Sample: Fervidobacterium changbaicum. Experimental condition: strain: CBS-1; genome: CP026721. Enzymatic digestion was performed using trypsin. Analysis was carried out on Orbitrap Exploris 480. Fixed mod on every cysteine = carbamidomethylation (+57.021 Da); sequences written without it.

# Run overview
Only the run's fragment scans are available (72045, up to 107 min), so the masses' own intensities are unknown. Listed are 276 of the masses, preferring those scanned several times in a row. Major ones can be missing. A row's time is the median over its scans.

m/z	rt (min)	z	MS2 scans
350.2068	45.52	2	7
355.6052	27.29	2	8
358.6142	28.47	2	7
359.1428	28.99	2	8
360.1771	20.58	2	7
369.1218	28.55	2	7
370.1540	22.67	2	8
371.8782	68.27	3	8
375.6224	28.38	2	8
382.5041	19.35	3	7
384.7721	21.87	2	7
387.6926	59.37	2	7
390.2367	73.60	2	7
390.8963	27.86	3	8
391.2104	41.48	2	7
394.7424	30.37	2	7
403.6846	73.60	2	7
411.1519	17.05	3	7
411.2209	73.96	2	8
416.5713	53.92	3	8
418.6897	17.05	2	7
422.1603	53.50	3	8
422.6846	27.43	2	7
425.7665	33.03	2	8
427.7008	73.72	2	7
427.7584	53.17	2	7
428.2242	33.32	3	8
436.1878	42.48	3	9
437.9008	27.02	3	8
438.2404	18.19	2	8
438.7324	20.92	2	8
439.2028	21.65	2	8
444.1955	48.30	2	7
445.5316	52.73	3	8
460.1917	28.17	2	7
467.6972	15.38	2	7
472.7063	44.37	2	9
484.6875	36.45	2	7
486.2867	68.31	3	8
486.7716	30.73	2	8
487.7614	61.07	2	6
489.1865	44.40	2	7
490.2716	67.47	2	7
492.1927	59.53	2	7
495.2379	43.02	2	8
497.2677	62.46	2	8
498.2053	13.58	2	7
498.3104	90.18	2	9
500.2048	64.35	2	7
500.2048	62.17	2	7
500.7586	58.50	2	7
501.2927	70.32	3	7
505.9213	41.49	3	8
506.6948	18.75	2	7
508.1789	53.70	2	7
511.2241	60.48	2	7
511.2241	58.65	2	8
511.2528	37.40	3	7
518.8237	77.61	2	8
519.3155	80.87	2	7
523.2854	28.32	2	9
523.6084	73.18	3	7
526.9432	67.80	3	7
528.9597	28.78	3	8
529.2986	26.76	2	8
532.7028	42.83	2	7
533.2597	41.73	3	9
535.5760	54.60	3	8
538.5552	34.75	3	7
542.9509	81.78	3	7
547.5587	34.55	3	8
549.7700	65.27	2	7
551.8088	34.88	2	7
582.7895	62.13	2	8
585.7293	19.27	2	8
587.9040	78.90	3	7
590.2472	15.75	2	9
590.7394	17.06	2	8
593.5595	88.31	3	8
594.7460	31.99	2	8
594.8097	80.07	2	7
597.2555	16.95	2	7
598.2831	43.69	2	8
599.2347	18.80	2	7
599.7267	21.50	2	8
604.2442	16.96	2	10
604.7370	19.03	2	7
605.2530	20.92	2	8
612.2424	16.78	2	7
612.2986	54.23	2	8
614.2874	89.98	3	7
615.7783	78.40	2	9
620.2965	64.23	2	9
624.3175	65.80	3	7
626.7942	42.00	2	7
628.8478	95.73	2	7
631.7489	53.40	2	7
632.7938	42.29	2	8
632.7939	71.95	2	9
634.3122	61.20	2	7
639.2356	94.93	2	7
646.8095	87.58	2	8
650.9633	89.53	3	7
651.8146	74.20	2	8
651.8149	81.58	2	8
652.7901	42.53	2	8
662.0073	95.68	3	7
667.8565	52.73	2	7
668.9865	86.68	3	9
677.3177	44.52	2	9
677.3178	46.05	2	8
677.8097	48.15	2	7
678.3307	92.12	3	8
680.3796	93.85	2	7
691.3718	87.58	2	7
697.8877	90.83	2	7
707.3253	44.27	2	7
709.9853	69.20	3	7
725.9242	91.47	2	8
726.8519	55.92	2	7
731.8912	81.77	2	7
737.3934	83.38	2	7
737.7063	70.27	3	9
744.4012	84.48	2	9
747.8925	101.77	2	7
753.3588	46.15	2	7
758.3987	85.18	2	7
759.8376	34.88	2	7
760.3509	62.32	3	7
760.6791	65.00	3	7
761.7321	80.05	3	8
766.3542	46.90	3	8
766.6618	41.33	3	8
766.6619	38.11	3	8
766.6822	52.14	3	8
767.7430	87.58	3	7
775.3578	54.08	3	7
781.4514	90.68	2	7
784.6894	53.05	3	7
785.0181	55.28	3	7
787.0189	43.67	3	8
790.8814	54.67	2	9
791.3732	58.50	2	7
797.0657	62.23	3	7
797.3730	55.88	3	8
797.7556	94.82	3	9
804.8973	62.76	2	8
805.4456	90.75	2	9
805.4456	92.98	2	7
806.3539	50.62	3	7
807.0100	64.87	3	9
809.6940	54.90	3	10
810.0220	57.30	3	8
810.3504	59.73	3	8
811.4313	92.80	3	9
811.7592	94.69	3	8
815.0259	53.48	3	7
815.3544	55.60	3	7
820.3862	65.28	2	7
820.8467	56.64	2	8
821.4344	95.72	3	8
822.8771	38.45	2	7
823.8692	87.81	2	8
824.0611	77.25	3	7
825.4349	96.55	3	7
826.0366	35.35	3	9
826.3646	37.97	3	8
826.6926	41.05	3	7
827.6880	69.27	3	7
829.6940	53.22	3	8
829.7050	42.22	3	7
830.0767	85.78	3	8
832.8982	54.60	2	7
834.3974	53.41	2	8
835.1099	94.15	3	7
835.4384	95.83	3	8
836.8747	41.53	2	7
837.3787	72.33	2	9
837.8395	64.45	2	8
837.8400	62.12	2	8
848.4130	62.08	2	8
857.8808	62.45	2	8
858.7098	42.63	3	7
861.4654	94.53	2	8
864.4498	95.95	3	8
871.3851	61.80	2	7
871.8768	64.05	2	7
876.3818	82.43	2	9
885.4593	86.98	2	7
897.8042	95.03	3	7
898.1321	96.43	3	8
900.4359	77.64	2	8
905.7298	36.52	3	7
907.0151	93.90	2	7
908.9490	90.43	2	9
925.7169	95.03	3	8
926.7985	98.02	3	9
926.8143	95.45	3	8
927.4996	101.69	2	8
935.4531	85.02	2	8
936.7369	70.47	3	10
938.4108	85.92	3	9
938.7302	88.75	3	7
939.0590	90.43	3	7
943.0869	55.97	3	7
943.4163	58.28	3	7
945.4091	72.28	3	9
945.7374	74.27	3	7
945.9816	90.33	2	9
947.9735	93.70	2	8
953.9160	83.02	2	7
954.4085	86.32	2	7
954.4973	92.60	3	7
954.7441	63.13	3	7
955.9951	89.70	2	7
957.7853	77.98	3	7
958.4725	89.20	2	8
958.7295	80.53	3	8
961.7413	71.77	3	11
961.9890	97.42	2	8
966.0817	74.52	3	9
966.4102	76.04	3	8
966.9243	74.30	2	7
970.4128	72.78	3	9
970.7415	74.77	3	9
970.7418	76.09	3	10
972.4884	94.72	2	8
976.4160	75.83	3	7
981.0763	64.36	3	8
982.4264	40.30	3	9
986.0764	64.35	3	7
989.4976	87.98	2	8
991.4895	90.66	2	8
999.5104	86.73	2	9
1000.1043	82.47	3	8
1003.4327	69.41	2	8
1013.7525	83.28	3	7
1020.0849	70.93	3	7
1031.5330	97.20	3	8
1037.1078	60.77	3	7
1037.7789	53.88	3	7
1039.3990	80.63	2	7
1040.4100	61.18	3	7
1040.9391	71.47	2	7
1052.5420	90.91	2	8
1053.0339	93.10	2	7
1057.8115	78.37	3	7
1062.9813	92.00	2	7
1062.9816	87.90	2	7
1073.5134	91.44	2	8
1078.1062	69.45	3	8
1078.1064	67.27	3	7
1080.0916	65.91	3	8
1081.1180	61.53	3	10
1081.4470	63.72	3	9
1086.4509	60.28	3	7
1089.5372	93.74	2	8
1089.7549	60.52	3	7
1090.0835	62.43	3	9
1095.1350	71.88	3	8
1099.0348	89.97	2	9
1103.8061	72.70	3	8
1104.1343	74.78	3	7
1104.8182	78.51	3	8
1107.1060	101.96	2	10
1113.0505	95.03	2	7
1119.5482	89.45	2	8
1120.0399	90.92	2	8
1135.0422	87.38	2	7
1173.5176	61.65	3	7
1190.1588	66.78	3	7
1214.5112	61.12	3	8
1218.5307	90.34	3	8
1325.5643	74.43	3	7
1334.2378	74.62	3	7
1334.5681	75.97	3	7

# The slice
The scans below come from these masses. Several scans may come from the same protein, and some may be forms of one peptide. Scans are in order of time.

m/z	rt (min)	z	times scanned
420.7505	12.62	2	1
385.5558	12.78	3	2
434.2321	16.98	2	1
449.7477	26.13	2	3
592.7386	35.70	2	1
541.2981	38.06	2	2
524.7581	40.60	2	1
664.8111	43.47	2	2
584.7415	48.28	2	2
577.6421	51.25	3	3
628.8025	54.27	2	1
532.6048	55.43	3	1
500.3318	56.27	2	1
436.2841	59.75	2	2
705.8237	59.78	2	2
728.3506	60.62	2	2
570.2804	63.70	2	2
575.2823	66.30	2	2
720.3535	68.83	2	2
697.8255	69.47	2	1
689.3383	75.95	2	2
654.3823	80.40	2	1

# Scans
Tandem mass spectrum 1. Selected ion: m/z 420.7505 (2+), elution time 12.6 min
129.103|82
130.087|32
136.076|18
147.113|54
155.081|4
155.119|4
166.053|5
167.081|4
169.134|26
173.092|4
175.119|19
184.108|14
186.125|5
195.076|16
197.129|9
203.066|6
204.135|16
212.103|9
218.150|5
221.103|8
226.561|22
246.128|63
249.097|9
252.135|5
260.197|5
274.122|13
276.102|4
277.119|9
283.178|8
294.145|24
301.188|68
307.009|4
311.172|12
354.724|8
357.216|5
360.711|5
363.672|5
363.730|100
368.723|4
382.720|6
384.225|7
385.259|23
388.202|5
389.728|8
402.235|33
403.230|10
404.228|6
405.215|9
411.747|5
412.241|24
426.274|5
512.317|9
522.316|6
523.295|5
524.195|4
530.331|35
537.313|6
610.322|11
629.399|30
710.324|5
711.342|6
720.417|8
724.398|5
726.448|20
Suggested sequence: NPVKTPGK (almost certain, 99%)
Source protein: ABC transporter substrate-binding protein (CBS1_04840, A0ABX5QRL8)
Ions assigned: 147.11 y1, 204.14 y2, 301.19 y3, 402.24 y4, 530.33 y5, 629.40 y6, 726.45 y7, 363.73 y7++, 212.10 b2, 311.17 b3, 129.10 y1-H2O, 130.09 y1-NH3, 186.13 y2-H2O, 384.23 y4-H2O, 512.32 y5-H2O, 354.72 y7-H2O++, 195.08 b2-NH3, 294.15 b3-NH3, 184.11 a2, 283.18 a3, 411.75 parent-H2O++, 412.24 parent-NH3++, 155.08 internal PG, 169.13 internal PV-CO, 197.13 internal PV, 426.27 internal PVKT

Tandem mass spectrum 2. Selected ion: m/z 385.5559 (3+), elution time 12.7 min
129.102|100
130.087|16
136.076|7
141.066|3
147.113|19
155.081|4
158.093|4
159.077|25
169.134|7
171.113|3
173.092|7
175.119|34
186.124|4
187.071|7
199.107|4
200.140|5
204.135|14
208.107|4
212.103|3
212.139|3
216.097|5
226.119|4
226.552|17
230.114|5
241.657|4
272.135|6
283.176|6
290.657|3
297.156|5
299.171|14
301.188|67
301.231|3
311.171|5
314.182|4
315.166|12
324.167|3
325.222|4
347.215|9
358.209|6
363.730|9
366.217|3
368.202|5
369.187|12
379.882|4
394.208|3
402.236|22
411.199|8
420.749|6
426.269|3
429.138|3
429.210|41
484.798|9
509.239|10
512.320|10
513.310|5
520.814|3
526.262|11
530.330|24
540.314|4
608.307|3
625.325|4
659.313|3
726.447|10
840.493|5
Compared with scan 1, this peptide measures about 314.16 Da heavier. Recurring here: that scan's y1, y2, y3, y4, y5, y7 and y7++. Shifted by that mass: that scan's b2 to 526.26 (b5 here), b3 to 625.33 (b6 here).
Suggested sequence: DAKNPVKTPGK (almost certain, 99%)
Source protein: ABC transporter substrate-binding protein (CBS1_04840, A0ABX5QRL8)
Ions assigned: 147.11 y1, 204.14 y2, 301.19 y3, 402.24 y4, 530.33 y5, 726.45 y7, 363.73 y7++, 840.49 y8, 420.75 y8++, 484.80 y9++, 347.22 y10+++, 187.07 b2, 315.17 b3, 429.21 b4, 526.26 b5, 625.33 b6, 129.10 y1-H2O, 130.09 y1-NH3, 186.12 y2-H2O, 283.18 y3-H2O, 512.32 y5-H2O, 297.16 b3-H2O, 411.20 b4-H2O, 509.24 b5-NH3, 608.31 b6-NH3, 159.08 a2, 379.88 parent-NH3+++, 155.08 internal PG, 171.11 internal TP-CO, 199.11 internal TP, 200.14 internal AK, 212.10 internal NP, 311.17 internal NPV, 314.18 internal AKN, 325.22 internal PVK, 426.27 internal PVKT

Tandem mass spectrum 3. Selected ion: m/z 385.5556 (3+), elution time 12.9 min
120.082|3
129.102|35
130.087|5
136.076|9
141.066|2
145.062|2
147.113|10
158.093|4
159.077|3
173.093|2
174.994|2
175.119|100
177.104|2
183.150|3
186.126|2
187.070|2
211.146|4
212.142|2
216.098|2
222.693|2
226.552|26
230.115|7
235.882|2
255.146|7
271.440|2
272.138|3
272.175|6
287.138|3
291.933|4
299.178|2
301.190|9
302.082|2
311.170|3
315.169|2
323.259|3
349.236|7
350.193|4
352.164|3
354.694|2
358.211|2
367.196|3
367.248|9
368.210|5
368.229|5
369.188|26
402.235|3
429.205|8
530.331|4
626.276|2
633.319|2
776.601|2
Same precursor as scan 2 and at about the same time. Recurring here: that scan's b2, b3, b4, y1, y3, y4 and y5.
Suggested sequence: DAKNPVKTPGK (highly likely, 90%)
Source protein: ABC transporter substrate-binding protein (CBS1_04840, A0ABX5QRL8)
Ions assigned: 147.11 y1, 301.19 y3, 402.24 y4, 530.33 y5, 187.07 b2, 315.17 b3, 429.21 b4, 129.10 y1-H2O, 130.09 y1-NH3, 186.13 y2-H2O, 368.21 b7-H2O++, 159.08 a2

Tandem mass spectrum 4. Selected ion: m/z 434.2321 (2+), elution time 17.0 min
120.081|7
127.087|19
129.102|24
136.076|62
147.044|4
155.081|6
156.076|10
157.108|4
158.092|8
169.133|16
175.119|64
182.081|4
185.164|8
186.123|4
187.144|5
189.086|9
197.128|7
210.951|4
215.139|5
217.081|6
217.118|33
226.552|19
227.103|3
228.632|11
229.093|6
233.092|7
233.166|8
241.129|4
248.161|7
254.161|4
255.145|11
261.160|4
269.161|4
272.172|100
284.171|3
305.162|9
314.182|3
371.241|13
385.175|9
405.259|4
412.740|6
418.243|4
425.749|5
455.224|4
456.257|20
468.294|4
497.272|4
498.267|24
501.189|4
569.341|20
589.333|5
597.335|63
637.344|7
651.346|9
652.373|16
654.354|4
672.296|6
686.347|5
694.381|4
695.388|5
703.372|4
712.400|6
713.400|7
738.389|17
Suggested sequence: unknown

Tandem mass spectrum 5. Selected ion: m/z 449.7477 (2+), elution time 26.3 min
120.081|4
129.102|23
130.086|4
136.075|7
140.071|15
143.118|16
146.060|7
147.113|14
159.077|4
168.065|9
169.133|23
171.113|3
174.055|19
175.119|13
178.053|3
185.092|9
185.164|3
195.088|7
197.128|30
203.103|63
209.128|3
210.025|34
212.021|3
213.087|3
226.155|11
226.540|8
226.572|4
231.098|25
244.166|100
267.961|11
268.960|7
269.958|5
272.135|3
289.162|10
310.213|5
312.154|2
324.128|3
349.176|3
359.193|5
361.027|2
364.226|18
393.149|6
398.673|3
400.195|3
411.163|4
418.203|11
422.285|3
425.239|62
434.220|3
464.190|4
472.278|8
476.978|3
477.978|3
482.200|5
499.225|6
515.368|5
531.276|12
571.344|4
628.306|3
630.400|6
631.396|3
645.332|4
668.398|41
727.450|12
Suggested sequence: TEPVIDPK (almost certain, 99%)
Source protein: ABC transporter substrate-binding protein (CBS1_04840, A0ABX5QRL8)
Ions assigned: 147.11 y1, 244.17 y2, 359.19 y3, 472.28 y4, 571.34 y5, 668.40 y6, 231.10 b2, 129.10 y1-H2O, 130.09 y1-NH3, 226.16 y2-H2O, 213.09 b2-H2O, 203.10 a2, 310.21 internal PVI, 425.24 internal PVID

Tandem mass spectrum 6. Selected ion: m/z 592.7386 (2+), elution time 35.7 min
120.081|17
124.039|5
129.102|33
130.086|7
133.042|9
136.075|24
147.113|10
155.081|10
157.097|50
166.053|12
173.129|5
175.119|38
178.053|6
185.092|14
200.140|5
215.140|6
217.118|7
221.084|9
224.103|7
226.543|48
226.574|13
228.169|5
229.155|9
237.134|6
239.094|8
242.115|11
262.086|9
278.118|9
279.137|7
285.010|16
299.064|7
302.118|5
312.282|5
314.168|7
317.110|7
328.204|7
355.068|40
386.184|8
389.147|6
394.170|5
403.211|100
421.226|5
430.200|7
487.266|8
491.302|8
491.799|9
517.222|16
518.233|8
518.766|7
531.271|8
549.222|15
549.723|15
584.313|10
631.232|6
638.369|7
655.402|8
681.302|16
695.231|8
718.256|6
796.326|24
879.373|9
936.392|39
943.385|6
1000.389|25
Suggested sequence: SPGM[+15.9949]DYDPMR (almost certain, 99%)
Source protein: ABC transporter substrate-binding protein (CBS1_04840, A0ABX5QRL8)
Ions assigned: 175.12 y1, 403.21 y3, 518.23 y4, 681.30 y5, 796.33 y6, 1000.39 y8, 549.22 y9++, 185.09 b2, 242.12 b3, 389.15 b4, 386.18 y3-NH3, 517.22 y9-CH4SO++, 224.10 b3-H2O, 157.10 a2, 302.12 internal PGM[+15.9949], 695.23 internal PGM[+15.9949]DYD, 136.08 Imm-Y, 549.72 y9++ isotope

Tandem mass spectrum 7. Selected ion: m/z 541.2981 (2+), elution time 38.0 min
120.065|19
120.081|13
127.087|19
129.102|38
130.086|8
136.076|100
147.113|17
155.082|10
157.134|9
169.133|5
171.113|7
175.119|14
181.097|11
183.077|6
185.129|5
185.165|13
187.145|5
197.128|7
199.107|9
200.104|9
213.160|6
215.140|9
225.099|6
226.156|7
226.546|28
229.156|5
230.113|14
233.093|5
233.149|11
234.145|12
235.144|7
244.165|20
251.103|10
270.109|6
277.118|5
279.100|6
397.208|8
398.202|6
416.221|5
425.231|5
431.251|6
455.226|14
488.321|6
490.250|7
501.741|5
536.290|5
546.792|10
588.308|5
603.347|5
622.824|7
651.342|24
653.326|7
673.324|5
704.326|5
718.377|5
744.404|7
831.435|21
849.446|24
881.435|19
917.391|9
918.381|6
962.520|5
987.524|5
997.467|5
Suggested sequence: GPDGKPVPTLT (almost certain, 99%)
Source protein: ABC transporter substrate-binding protein (CBS1_04840, A0ABX5QRL8)
Ions assigned: 120.07 y1, 233.15 y2, 431.25 y4, 155.08 b2, 270.11 b3, 455.23 b5, 651.34 b7, 849.45 b9, 425.23 b9++, 215.14 y2-H2O, 831.44 b9-H2O, 416.22 b9-H2O++, 127.09 a2, 398.20 internal PDGK

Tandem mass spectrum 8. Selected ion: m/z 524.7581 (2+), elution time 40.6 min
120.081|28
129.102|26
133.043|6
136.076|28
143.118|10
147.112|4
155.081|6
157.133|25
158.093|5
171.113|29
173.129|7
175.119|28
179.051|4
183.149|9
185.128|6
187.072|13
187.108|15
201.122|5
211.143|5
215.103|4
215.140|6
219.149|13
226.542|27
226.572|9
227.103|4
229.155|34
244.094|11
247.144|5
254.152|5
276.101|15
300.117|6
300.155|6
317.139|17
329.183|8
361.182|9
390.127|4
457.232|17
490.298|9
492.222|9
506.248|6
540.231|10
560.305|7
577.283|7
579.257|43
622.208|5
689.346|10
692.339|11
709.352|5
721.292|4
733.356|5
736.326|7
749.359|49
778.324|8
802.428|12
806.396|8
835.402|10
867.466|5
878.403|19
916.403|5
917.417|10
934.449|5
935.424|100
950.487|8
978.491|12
Suggested sequence: IGEGLSMGER (almost certain, 99%)
Source protein: ABC transporter substrate-binding protein (CBS1_04840, A0ABX5QRL8)
Ions assigned: 175.12 y1, 361.18 y3, 492.22 y4, 579.26 y5, 692.34 y6, 749.36 y7, 878.40 y8, 935.42 y9, 171.11 b2, 300.16 b3, 158.09 y1-NH3, 917.42 y9-H2O, 143.12 a2, 244.09 internal GEG, 276.10 internal SMG

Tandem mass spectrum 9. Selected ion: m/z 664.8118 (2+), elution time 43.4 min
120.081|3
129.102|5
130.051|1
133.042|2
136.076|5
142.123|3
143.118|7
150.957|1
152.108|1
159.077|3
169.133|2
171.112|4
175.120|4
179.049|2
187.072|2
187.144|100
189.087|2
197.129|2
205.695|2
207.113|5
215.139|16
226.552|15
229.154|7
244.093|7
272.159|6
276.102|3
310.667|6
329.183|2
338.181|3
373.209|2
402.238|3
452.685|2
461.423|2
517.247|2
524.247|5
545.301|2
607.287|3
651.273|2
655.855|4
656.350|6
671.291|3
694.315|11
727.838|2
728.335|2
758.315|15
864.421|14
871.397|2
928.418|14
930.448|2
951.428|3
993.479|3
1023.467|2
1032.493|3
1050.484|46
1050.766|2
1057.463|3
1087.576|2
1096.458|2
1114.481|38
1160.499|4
Suggested sequence: TIGEGLSM[+15.9949]GERY (almost certain, 99%)
Source protein: ABC transporter substrate-binding protein (CBS1_04840, A0ABX5QRL8)
Ions assigned: 338.18 y2, 524.25 y4, 758.32 y6, 871.40 y7, 928.42 y8, 1057.46 y9, 1114.48 y10, 215.14 b2, 272.16 b3, 607.29 y5-CH4SO, 694.32 y6-CH4SO, 864.42 y8-CH4SO, 1050.48 y10-CH4SO, 197.13 b2-H2O, 187.14 a2, 143.12 internal IG-CO, 159.08 internal GE-CO, 171.11 internal IG, 187.07 internal GE, 244.09 internal GEG, 136.08 Imm-Y

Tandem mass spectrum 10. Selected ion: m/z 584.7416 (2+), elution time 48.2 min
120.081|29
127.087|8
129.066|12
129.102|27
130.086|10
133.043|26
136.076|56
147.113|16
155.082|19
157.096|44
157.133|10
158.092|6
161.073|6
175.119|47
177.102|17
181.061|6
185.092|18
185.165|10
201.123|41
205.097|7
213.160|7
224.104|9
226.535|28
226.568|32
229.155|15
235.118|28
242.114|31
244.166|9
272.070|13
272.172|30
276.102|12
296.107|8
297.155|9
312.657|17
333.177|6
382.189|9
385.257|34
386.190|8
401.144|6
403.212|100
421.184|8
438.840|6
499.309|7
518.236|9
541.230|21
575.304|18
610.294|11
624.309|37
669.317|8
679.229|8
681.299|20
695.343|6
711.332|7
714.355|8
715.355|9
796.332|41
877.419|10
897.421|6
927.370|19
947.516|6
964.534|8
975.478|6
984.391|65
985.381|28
Against scan 6, the neutral mass is about 15.99 Da lighter. The peaks in common include scan 6's b2, b3, y1, y3, y4, y5 and y6. Shifted by that mass, divided by the ion's charge: that scan's y8 to 984.39, y9++ to 541.23.
Suggested sequence: SPGMDYDPMR (almost certain, 99%)
Source protein: ABC transporter substrate-binding protein (CBS1_04840, A0ABX5QRL8)
Ions assigned: 175.12 y1, 403.21 y3, 518.24 y4, 681.30 y5, 796.33 y6, 927.37 y7, 984.39 y8, 541.23 y9++, 185.09 b2, 242.11 b3, 158.09 y1-NH3, 224.10 b3-H2O, 157.10 a2, 127.09 internal PG-CO, 155.08 internal PG, 136.08 Imm-Y

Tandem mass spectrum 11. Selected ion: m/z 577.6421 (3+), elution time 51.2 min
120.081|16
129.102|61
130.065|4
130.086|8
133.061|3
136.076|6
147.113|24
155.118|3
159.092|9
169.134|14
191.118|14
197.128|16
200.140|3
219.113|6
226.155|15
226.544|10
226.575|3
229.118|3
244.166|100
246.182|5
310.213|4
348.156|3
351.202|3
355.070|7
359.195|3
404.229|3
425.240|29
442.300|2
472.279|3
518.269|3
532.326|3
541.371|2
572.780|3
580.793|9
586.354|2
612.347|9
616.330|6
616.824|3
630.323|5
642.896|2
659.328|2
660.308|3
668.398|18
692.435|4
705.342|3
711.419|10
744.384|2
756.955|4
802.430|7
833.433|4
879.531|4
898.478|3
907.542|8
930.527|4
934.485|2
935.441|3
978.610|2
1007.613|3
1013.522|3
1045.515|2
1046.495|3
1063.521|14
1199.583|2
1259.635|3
Relative to scan 5, this peptide measures about 832.42 Da heavier. The peaks in common include scan 5's y1, y2, y3, y4 and y6. Shifted by that mass: that scan's b2 to 1063.52 (b9 here).
Suggested sequence: KAGFKWDTEPVIDPK (almost certain, 99%)
Source protein: ABC transporter substrate-binding protein (CBS1_04840, A0ABX5QRL8)
Ions assigned: 147.11 y1, 244.17 y2, 359.20 y3, 472.28 y4, 668.40 y6, 898.48 y8, 1013.52 y9, 1199.58 y10, 200.14 b2, 404.23 b4, 532.33 b5, 833.43 b7, 934.49 b8, 1063.52 b9, 580.79 b10++, 1259.64 b11, 630.32 b11++, 744.38 b13++, 129.10 y1-H2O, 130.09 y1-NH3, 226.16 y2-H2O, 120.08 b3-H2O++, 1045.52 b9-H2O, 1046.50 b9-NH3, 169.13 internal PV-CO, 197.13 internal PV, 229.12 internal ID, 310.21 internal PVI, 425.24 internal PVID, 159.09 Imm-W

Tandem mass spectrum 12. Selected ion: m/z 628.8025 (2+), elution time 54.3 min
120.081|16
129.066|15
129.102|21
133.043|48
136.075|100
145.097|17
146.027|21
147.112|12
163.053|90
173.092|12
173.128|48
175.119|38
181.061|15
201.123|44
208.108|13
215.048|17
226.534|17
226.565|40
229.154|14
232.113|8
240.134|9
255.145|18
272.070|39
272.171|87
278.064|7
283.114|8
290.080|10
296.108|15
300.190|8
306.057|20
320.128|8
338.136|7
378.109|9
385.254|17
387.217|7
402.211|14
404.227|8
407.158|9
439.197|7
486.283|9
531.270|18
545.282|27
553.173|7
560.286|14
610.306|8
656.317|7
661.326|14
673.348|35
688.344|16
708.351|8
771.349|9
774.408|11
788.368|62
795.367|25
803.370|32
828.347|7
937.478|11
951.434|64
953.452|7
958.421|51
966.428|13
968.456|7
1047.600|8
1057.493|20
Suggested sequence: TAM[+15.9949]YIEQWAK (more likely than not, 80%)
Source protein: ABC transporter substrate-binding protein (CBS1_04840, A0ABX5QRL8), if the peptide is right
Ions assigned: 147.11 y1, 404.23 y3, 661.33 y5, 774.41 y6, 937.48 y7, 173.09 b2, 320.13 b3, 129.10 y1-H2O, 201.12 y2-NH3, 145.10 a2, 136.08 Imm-Y

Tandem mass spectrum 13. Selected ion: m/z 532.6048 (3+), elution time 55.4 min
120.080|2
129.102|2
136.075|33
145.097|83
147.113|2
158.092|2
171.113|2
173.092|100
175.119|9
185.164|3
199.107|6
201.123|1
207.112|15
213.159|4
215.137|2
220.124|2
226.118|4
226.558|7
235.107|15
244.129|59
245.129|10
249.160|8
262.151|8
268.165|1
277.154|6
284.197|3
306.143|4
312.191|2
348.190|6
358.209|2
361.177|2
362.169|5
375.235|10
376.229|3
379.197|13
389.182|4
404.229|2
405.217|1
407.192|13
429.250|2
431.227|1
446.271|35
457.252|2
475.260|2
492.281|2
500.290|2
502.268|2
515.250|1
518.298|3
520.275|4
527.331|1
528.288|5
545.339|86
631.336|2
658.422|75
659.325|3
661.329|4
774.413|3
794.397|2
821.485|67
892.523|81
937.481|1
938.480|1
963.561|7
Suggested sequence: RAQTAMYIEQWAK (more likely than not, 75%)
Source protein: ABC transporter substrate-binding protein (CBS1_04840, A0ABX5QRL8), if the peptide is right
Ions assigned: 147.11 y1, 404.23 y3, 661.33 y5, 774.41 y6, 937.48 y7, 457.25 b4, 528.29 b5, 659.33 b6, 129.10 y1-H2O, 201.12 y2-NH3, 379.20 y6-NH3++, 220.12 b4-H2O++, 500.29 a5, 631.34 a6, 136.08 Imm-Y, 938.48 y7 isotope

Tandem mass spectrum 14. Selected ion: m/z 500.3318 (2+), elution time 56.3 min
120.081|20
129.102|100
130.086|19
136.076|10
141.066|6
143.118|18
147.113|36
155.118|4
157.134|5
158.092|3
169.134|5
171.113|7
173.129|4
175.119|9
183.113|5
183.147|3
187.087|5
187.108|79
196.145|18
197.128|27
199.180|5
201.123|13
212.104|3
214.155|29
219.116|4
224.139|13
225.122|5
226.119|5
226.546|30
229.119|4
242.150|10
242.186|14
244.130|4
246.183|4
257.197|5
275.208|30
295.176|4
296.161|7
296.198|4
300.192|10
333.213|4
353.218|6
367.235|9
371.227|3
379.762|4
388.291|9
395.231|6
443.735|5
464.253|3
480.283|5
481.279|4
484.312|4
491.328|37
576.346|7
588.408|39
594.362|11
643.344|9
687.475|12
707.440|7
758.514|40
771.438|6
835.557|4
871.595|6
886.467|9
Suggested sequence: QLAVSLLKK (almost certain, 99%)
Source protein: ABC transporter substrate-binding protein (CBS1_04840, A0ABX5QRL8)
Ions assigned: 147.11 y1, 275.21 y2, 388.29 y3, 588.41 y5, 687.48 y6, 758.51 y7, 379.76 y7++, 871.60 y8, 242.15 b2, 129.10 y1-H2O, 130.09 y1-NH3, 257.20 y2-H2O, 224.14 b2-H2O, 225.12 b2-NH3, 295.18 b3-H2O, 296.16 b3-NH3, 395.23 b4-NH3, 481.28 b5-H2O, 594.36 b6-H2O, 707.44 b7-H2O, 214.16 a2, 491.33 parent-H2O++, 300.19 internal VSL, 371.23 internal LAVS

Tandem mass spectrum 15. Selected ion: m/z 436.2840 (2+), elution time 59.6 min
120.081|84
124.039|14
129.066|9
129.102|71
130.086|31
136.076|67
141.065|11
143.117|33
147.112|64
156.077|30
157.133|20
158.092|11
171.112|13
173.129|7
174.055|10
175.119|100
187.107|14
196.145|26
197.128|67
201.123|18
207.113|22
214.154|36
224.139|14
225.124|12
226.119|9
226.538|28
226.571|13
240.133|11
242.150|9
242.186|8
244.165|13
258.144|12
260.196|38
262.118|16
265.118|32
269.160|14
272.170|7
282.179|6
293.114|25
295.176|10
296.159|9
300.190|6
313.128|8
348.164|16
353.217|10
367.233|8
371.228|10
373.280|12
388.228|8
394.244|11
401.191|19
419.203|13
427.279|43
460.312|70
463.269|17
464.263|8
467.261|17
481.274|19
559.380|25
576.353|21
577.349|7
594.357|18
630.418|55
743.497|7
Compared with scan 14, this peptide measures about 128.10 Da lighter. Recurring here: that scan's b2 and y1. Shifted by that mass: scan 14's y3 to 260.20 (y2 here), y5 to 460.31 (y4 here), y6 to 559.38 (y5 here), y7 to 630.42 (y6 here), y8 to 743.50 (y7 here).
Suggested sequence: QLAVSLLK (almost certain, 99%)
Source protein: ABC transporter substrate-binding protein (CBS1_04840, A0ABX5QRL8)
Ions assigned: 147.11 y1, 260.20 y2, 373.28 y3, 460.31 y4, 559.38 y5, 630.42 y6, 743.50 y7, 242.15 b2, 129.10 y1-H2O, 130.09 y1-NH3, 242.19 y2-H2O, 224.14 b2-H2O, 225.12 b2-NH3, 295.18 b3-H2O, 296.16 b3-NH3, 394.24 b4-H2O, 481.27 b5-H2O, 594.36 b6-H2O, 214.15 a2, 427.28 parent-H2O++, 240.13 internal AVS-H2O, 258.14 internal AVS, 282.18 internal VSL-H2O, 300.19 internal VSL, 371.23 internal LAVS

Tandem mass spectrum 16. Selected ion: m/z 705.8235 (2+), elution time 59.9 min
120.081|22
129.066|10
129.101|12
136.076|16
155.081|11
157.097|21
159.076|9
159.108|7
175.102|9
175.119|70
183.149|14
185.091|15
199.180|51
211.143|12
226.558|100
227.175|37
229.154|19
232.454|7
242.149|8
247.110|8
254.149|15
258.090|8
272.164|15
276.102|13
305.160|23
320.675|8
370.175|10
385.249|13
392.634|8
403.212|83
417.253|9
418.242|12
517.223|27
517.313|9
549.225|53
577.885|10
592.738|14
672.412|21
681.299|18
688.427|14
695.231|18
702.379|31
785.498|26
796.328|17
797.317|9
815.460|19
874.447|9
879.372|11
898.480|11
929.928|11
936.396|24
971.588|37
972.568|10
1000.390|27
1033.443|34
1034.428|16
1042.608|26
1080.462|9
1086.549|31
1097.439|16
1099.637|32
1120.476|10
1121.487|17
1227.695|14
Against scan 6, this peptide measures about 226.17 Da heavier. Recurring here: scan 6's y1, y3, y5, y6, y8 and y9++.
Suggested sequence: LLSPGM[+15.9949]DYDPMR (almost certain, 99%)
Source protein: ABC transporter substrate-binding protein (CBS1_04840, A0ABX5QRL8)
Ions assigned: 175.12 y1, 403.21 y3, 681.30 y5, 796.33 y6, 1000.39 y8, 1097.44 y9, 549.23 y9++, 592.74 y10++, 227.18 b2, 879.37 y7-CH4SO, 1033.44 y9-CH4SO, 517.22 y9-CH4SO++, 1120.48 y10-CH4SO, 199.18 a2, 695.23 internal PGM[+15.9949]DYD, 136.08 Imm-Y

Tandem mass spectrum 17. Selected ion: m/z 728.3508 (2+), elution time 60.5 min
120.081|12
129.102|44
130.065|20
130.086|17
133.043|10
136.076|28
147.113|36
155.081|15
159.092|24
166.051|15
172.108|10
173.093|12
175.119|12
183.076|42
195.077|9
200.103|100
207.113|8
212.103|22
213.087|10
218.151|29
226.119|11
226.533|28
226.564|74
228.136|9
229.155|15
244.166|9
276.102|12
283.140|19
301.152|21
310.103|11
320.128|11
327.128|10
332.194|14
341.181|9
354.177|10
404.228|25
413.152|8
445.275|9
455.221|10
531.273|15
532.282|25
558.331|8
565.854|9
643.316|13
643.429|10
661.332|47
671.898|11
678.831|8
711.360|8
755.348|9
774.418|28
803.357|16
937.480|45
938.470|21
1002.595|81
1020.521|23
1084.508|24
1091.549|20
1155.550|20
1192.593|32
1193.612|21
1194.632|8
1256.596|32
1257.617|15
Suggested sequence: AQTAM[+15.9949]YIEQWAK (almost certain, 99%)
Source protein: ABC transporter substrate-binding protein (CBS1_04840, A0ABX5QRL8)
Ions assigned: 147.11 y1, 218.15 y2, 404.23 y3, 532.28 y4, 661.33 y5, 774.42 y6, 937.48 y7, 1084.51 y8, 1155.55 y9, 1256.60 y10, 200.10 b2, 301.15 b3, 129.10 y1-H2O, 130.09 y1-NH3, 643.32 y5-H2O, 1020.52 y8-CH4SO, 1091.55 y9-CH4SO, 1192.59 y10-CH4SO, 183.08 b2-NH3, 283.14 b3-H2O, 354.18 b4-H2O, 172.11 a2, 155.08 internal TA-H2O, 173.09 internal TA, 320.13 internal TAM[+15.9949], 136.08 Imm-Y, 159.09 Imm-W

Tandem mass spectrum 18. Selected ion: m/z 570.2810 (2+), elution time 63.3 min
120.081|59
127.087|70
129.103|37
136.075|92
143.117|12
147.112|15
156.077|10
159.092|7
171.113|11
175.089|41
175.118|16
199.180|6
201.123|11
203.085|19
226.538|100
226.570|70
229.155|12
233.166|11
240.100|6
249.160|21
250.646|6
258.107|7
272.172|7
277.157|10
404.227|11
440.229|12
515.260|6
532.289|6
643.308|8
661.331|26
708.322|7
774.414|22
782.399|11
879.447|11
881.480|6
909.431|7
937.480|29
Compared with scan 17, the neutral mass is about 316.14 Da lighter. The peaks in common include that scan's y1, y3, y4, y5, y6 and y7.
Suggested sequence: AMYIEQWAK (almost certain, 99%)
Source protein: ABC transporter substrate-binding protein (CBS1_04840, A0ABX5QRL8)
Ions assigned: 147.11 y1, 404.23 y3, 532.29 y4, 661.33 y5, 774.41 y6, 937.48 y7, 203.09 b2, 129.10 y1-H2O, 201.12 y2-NH3, 515.26 y4-NH3, 175.09 a2, 136.08 Imm-Y, 159.09 Imm-W

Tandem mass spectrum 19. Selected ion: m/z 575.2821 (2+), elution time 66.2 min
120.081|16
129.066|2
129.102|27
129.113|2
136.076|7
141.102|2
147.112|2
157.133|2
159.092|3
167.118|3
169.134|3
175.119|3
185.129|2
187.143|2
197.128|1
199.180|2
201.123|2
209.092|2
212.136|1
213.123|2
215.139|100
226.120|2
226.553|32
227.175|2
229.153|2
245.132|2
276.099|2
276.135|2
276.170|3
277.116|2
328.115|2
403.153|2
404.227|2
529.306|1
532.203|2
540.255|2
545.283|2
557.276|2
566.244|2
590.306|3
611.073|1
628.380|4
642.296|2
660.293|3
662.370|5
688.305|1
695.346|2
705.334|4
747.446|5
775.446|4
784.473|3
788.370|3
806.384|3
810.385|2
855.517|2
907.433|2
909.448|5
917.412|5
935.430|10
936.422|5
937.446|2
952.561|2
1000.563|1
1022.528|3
Suggested sequence: AGFKWDTEPV (almost certain, 99%)
Source protein: ABC transporter substrate-binding protein (CBS1_04840, A0ABX5QRL8)
Ions assigned: 215.14 y2, 129.07 b2, 276.14 b3, 404.23 b4, 590.31 b5, 705.33 b6, 806.38 b7, 935.43 b8, 197.13 y2-H2O, 688.31 b6-NH3, 788.37 b7-H2O, 917.41 b8-H2O, 907.43 a8, 276.17 internal FK, 532.20 internal WDTE, 120.08 Imm-F, 159.09 Imm-W

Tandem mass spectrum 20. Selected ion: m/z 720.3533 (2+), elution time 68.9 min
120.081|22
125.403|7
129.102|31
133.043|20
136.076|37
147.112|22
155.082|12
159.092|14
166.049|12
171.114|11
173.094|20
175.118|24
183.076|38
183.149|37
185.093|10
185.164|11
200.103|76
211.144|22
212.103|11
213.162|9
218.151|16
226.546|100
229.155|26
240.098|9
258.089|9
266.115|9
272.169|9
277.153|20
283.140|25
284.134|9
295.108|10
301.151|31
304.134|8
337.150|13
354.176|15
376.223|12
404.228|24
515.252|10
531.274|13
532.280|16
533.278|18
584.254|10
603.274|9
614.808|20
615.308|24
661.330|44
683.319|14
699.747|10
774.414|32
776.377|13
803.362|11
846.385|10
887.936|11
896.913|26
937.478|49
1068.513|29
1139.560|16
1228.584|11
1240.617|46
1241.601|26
Compared with scan 17, the neutral mass is about 16.00 Da lighter. Recurring here: scan 17's b3, y1, y2, y3, y4, y5, y6 and y7. Shifted by that mass: scan 17's y8 to 1068.51, y9 to 1139.56, y10 to 1240.62.
Suggested sequence: AQTAMYIEQWAK (almost certain, 99%)
Source protein: ABC transporter substrate-binding protein (CBS1_04840, A0ABX5QRL8)
Ions assigned: 147.11 y1, 218.15 y2, 404.23 y3, 532.28 y4, 661.33 y5, 774.41 y6, 937.48 y7, 1068.51 y8, 1139.56 y9, 1240.62 y10, 200.10 b2, 301.15 b3, 129.10 y1-H2O, 515.25 y4-NH3, 183.08 b2-NH3, 283.14 b3-H2O, 354.18 b4-H2O, 155.08 internal TA-H2O, 173.09 internal TA, 277.15 internal YI, 304.13 internal TAM, 136.08 Imm-Y, 159.09 Imm-W

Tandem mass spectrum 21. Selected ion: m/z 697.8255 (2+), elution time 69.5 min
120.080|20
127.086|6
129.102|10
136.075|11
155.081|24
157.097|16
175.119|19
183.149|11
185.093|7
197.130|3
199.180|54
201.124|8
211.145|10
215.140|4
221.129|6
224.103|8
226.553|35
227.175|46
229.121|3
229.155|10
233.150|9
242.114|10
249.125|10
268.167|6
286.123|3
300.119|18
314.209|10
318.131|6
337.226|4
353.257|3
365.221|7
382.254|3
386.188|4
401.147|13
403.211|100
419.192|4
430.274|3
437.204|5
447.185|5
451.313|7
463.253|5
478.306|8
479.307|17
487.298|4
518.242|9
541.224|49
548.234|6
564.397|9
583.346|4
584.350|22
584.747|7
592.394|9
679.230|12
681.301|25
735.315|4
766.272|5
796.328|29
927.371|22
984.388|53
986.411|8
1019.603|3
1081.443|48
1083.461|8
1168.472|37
Relative to scan 16, the neutral mass is about 16.00 Da lighter. Shared peaks include that scan's b2, y1, y3, y5 and y6. Shifted by that mass, divided by the ion's charge: that scan's y8 to 984.39, y9 to 1081.44, y9++ to 541.22, y10++ to 584.75.
Suggested sequence: LLSPGMDYDPMR (almost certain, 99%)
Source protein: ABC transporter substrate-binding protein (CBS1_04840, A0ABX5QRL8)
Ions assigned: 175.12 y1, 403.21 y3, 518.24 y4, 681.30 y5, 796.33 y6, 927.37 y7, 984.39 y8, 1081.44 y9, 541.22 y9++, 1168.47 y10, 584.75 y10++, 227.18 b2, 314.21 b3, 386.19 y3-NH3, 199.18 a2, 127.09 internal PG-CO, 155.08 internal PG, 157.10 internal SP-CO, 185.09 internal SP, 201.12 internal LS, 224.10 internal SPG-H2O, 242.11 internal SPG, 286.12 internal PGM, 401.15 internal PGMD, 136.08 Imm-Y

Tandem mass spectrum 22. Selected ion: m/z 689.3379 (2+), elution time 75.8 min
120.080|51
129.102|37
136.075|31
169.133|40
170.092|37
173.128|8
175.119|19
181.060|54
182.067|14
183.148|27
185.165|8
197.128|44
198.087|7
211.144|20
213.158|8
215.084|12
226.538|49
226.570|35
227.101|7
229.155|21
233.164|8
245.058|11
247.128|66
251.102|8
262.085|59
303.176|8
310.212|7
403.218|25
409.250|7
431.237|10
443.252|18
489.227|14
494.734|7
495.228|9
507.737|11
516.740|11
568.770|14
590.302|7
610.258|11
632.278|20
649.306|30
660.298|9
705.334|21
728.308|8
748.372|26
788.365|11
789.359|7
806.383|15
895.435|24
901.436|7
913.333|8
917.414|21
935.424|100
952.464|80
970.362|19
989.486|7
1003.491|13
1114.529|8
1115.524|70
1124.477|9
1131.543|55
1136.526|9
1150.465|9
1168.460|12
Relative to scan 19, this peptide measures about 228.11 Da heavier. Shared peaks include scan 19's b5, b6, b7 and b8. Moved by the same mass: that scan's y2 to 443.25 (y4 here).
Suggested sequence: AGFKWDTEPVID (almost certain, 99%)
Source protein: ABC transporter substrate-binding protein (CBS1_04840, A0ABX5QRL8)
Ions assigned: 247.13 y2, 443.25 y4, 788.37 y7, 590.30 b5, 705.33 b6, 806.38 b7, 935.42 b8, 516.74 b9++, 1131.54 b10, 789.36 b7-NH3, 917.41 b8-H2O, 507.74 b9-H2O++, 310.21 internal PVI, 120.08 Imm-F

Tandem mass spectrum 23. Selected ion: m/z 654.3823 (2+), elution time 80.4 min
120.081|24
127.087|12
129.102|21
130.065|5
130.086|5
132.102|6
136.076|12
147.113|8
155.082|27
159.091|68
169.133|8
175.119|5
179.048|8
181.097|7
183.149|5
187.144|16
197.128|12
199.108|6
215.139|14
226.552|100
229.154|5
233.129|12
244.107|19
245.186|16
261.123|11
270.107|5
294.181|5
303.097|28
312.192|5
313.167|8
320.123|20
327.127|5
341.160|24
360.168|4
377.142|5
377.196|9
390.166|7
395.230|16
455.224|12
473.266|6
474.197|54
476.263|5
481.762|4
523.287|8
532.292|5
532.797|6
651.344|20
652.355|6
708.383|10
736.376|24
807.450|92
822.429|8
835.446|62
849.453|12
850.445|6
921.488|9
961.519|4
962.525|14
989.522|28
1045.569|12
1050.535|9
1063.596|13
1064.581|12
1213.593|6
Against scan 7, this peptide measures about 226.17 Da heavier. The peaks in common include that scan's b2, b3, b5, b7 and b9.
Suggested sequence: GPDGKPVPTLTLL (almost certain, 99%)
Source protein: ABC transporter substrate-binding protein (CBS1_04840, A0ABX5QRL8)
Ions assigned: 132.10 y1, 245.19 y2, 155.08 b2, 270.11 b3, 327.13 b4, 455.22 b5, 651.34 b7, 849.45 b9, 962.53 b10, 481.76 b10++, 1063.60 b11, 532.29 b11++, 1045.57 b11-H2O, 523.29 b11-H2O++, 127.09 a2, 532.80 b11++ isotope

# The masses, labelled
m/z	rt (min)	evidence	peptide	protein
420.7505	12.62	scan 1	NPVKTPGK	ABC transporter substrate-binding protein (A0ABX5QRL8)
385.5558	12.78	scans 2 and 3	DAKNPVKTPGK	ABC transporter substrate-binding protein (A0ABX5QRL8)
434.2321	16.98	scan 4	no label	-
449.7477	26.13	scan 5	TEPVIDPK	ABC transporter substrate-binding protein (A0ABX5QRL8)
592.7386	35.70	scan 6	SPGM[+15.9949]DYDPMR	ABC transporter substrate-binding protein (A0ABX5QRL8)
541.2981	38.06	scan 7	GPDGKPVPTLT	ABC transporter substrate-binding protein (A0ABX5QRL8)
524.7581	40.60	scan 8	IGEGLSMGER	ABC transporter substrate-binding protein (A0ABX5QRL8)
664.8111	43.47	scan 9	TIGEGLSM[+15.9949]GERY	ABC transporter substrate-binding protein (A0ABX5QRL8)
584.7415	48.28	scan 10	SPGMDYDPMR	ABC transporter substrate-binding protein (A0ABX5QRL8)
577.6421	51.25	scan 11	KAGFKWDTEPVIDPK	ABC transporter substrate-binding protein (A0ABX5QRL8)
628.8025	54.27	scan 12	TAM[+15.9949]YIEQWAK (uncertain)	ABC transporter substrate-binding protein (A0ABX5QRL8), if the peptide is right
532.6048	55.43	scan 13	RAQTAMYIEQWAK (uncertain)	ABC transporter substrate-binding protein (A0ABX5QRL8), if the peptide is right
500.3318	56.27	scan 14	QLAVSLLKK	ABC transporter substrate-binding protein (A0ABX5QRL8)
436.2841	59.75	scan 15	QLAVSLLK	ABC transporter substrate-binding protein (A0ABX5QRL8)
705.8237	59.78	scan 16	LLSPGM[+15.9949]DYDPMR	ABC transporter substrate-binding protein (A0ABX5QRL8)
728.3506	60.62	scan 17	AQTAM[+15.9949]YIEQWAK	ABC transporter substrate-binding protein (A0ABX5QRL8)
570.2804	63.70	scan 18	AMYIEQWAK	ABC transporter substrate-binding protein (A0ABX5QRL8)
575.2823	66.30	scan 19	AGFKWDTEPV	ABC transporter substrate-binding protein (A0ABX5QRL8)
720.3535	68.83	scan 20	AQTAMYIEQWAK	ABC transporter substrate-binding protein (A0ABX5QRL8)
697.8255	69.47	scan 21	LLSPGMDYDPMR	ABC transporter substrate-binding protein (A0ABX5QRL8)
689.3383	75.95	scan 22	AGFKWDTEPVID	ABC transporter substrate-binding protein (A0ABX5QRL8)
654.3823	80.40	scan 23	GPDGKPVPTLTLL	ABC transporter substrate-binding protein (A0ABX5QRL8)

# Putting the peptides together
- Scans 1, 2, 3, 5, 6, 7, 8, 9, 10, 11, 14, 15, 16, 17, 18, 19, 20, 21, 22 and 23: 16 peptides of ABC transporter substrate-binding protein (CBS1_04840, A0ABX5QRL8). These scans cover residues 381-426 and 430-464 of its 604 residues. Scans 12 and 13 may belong here too.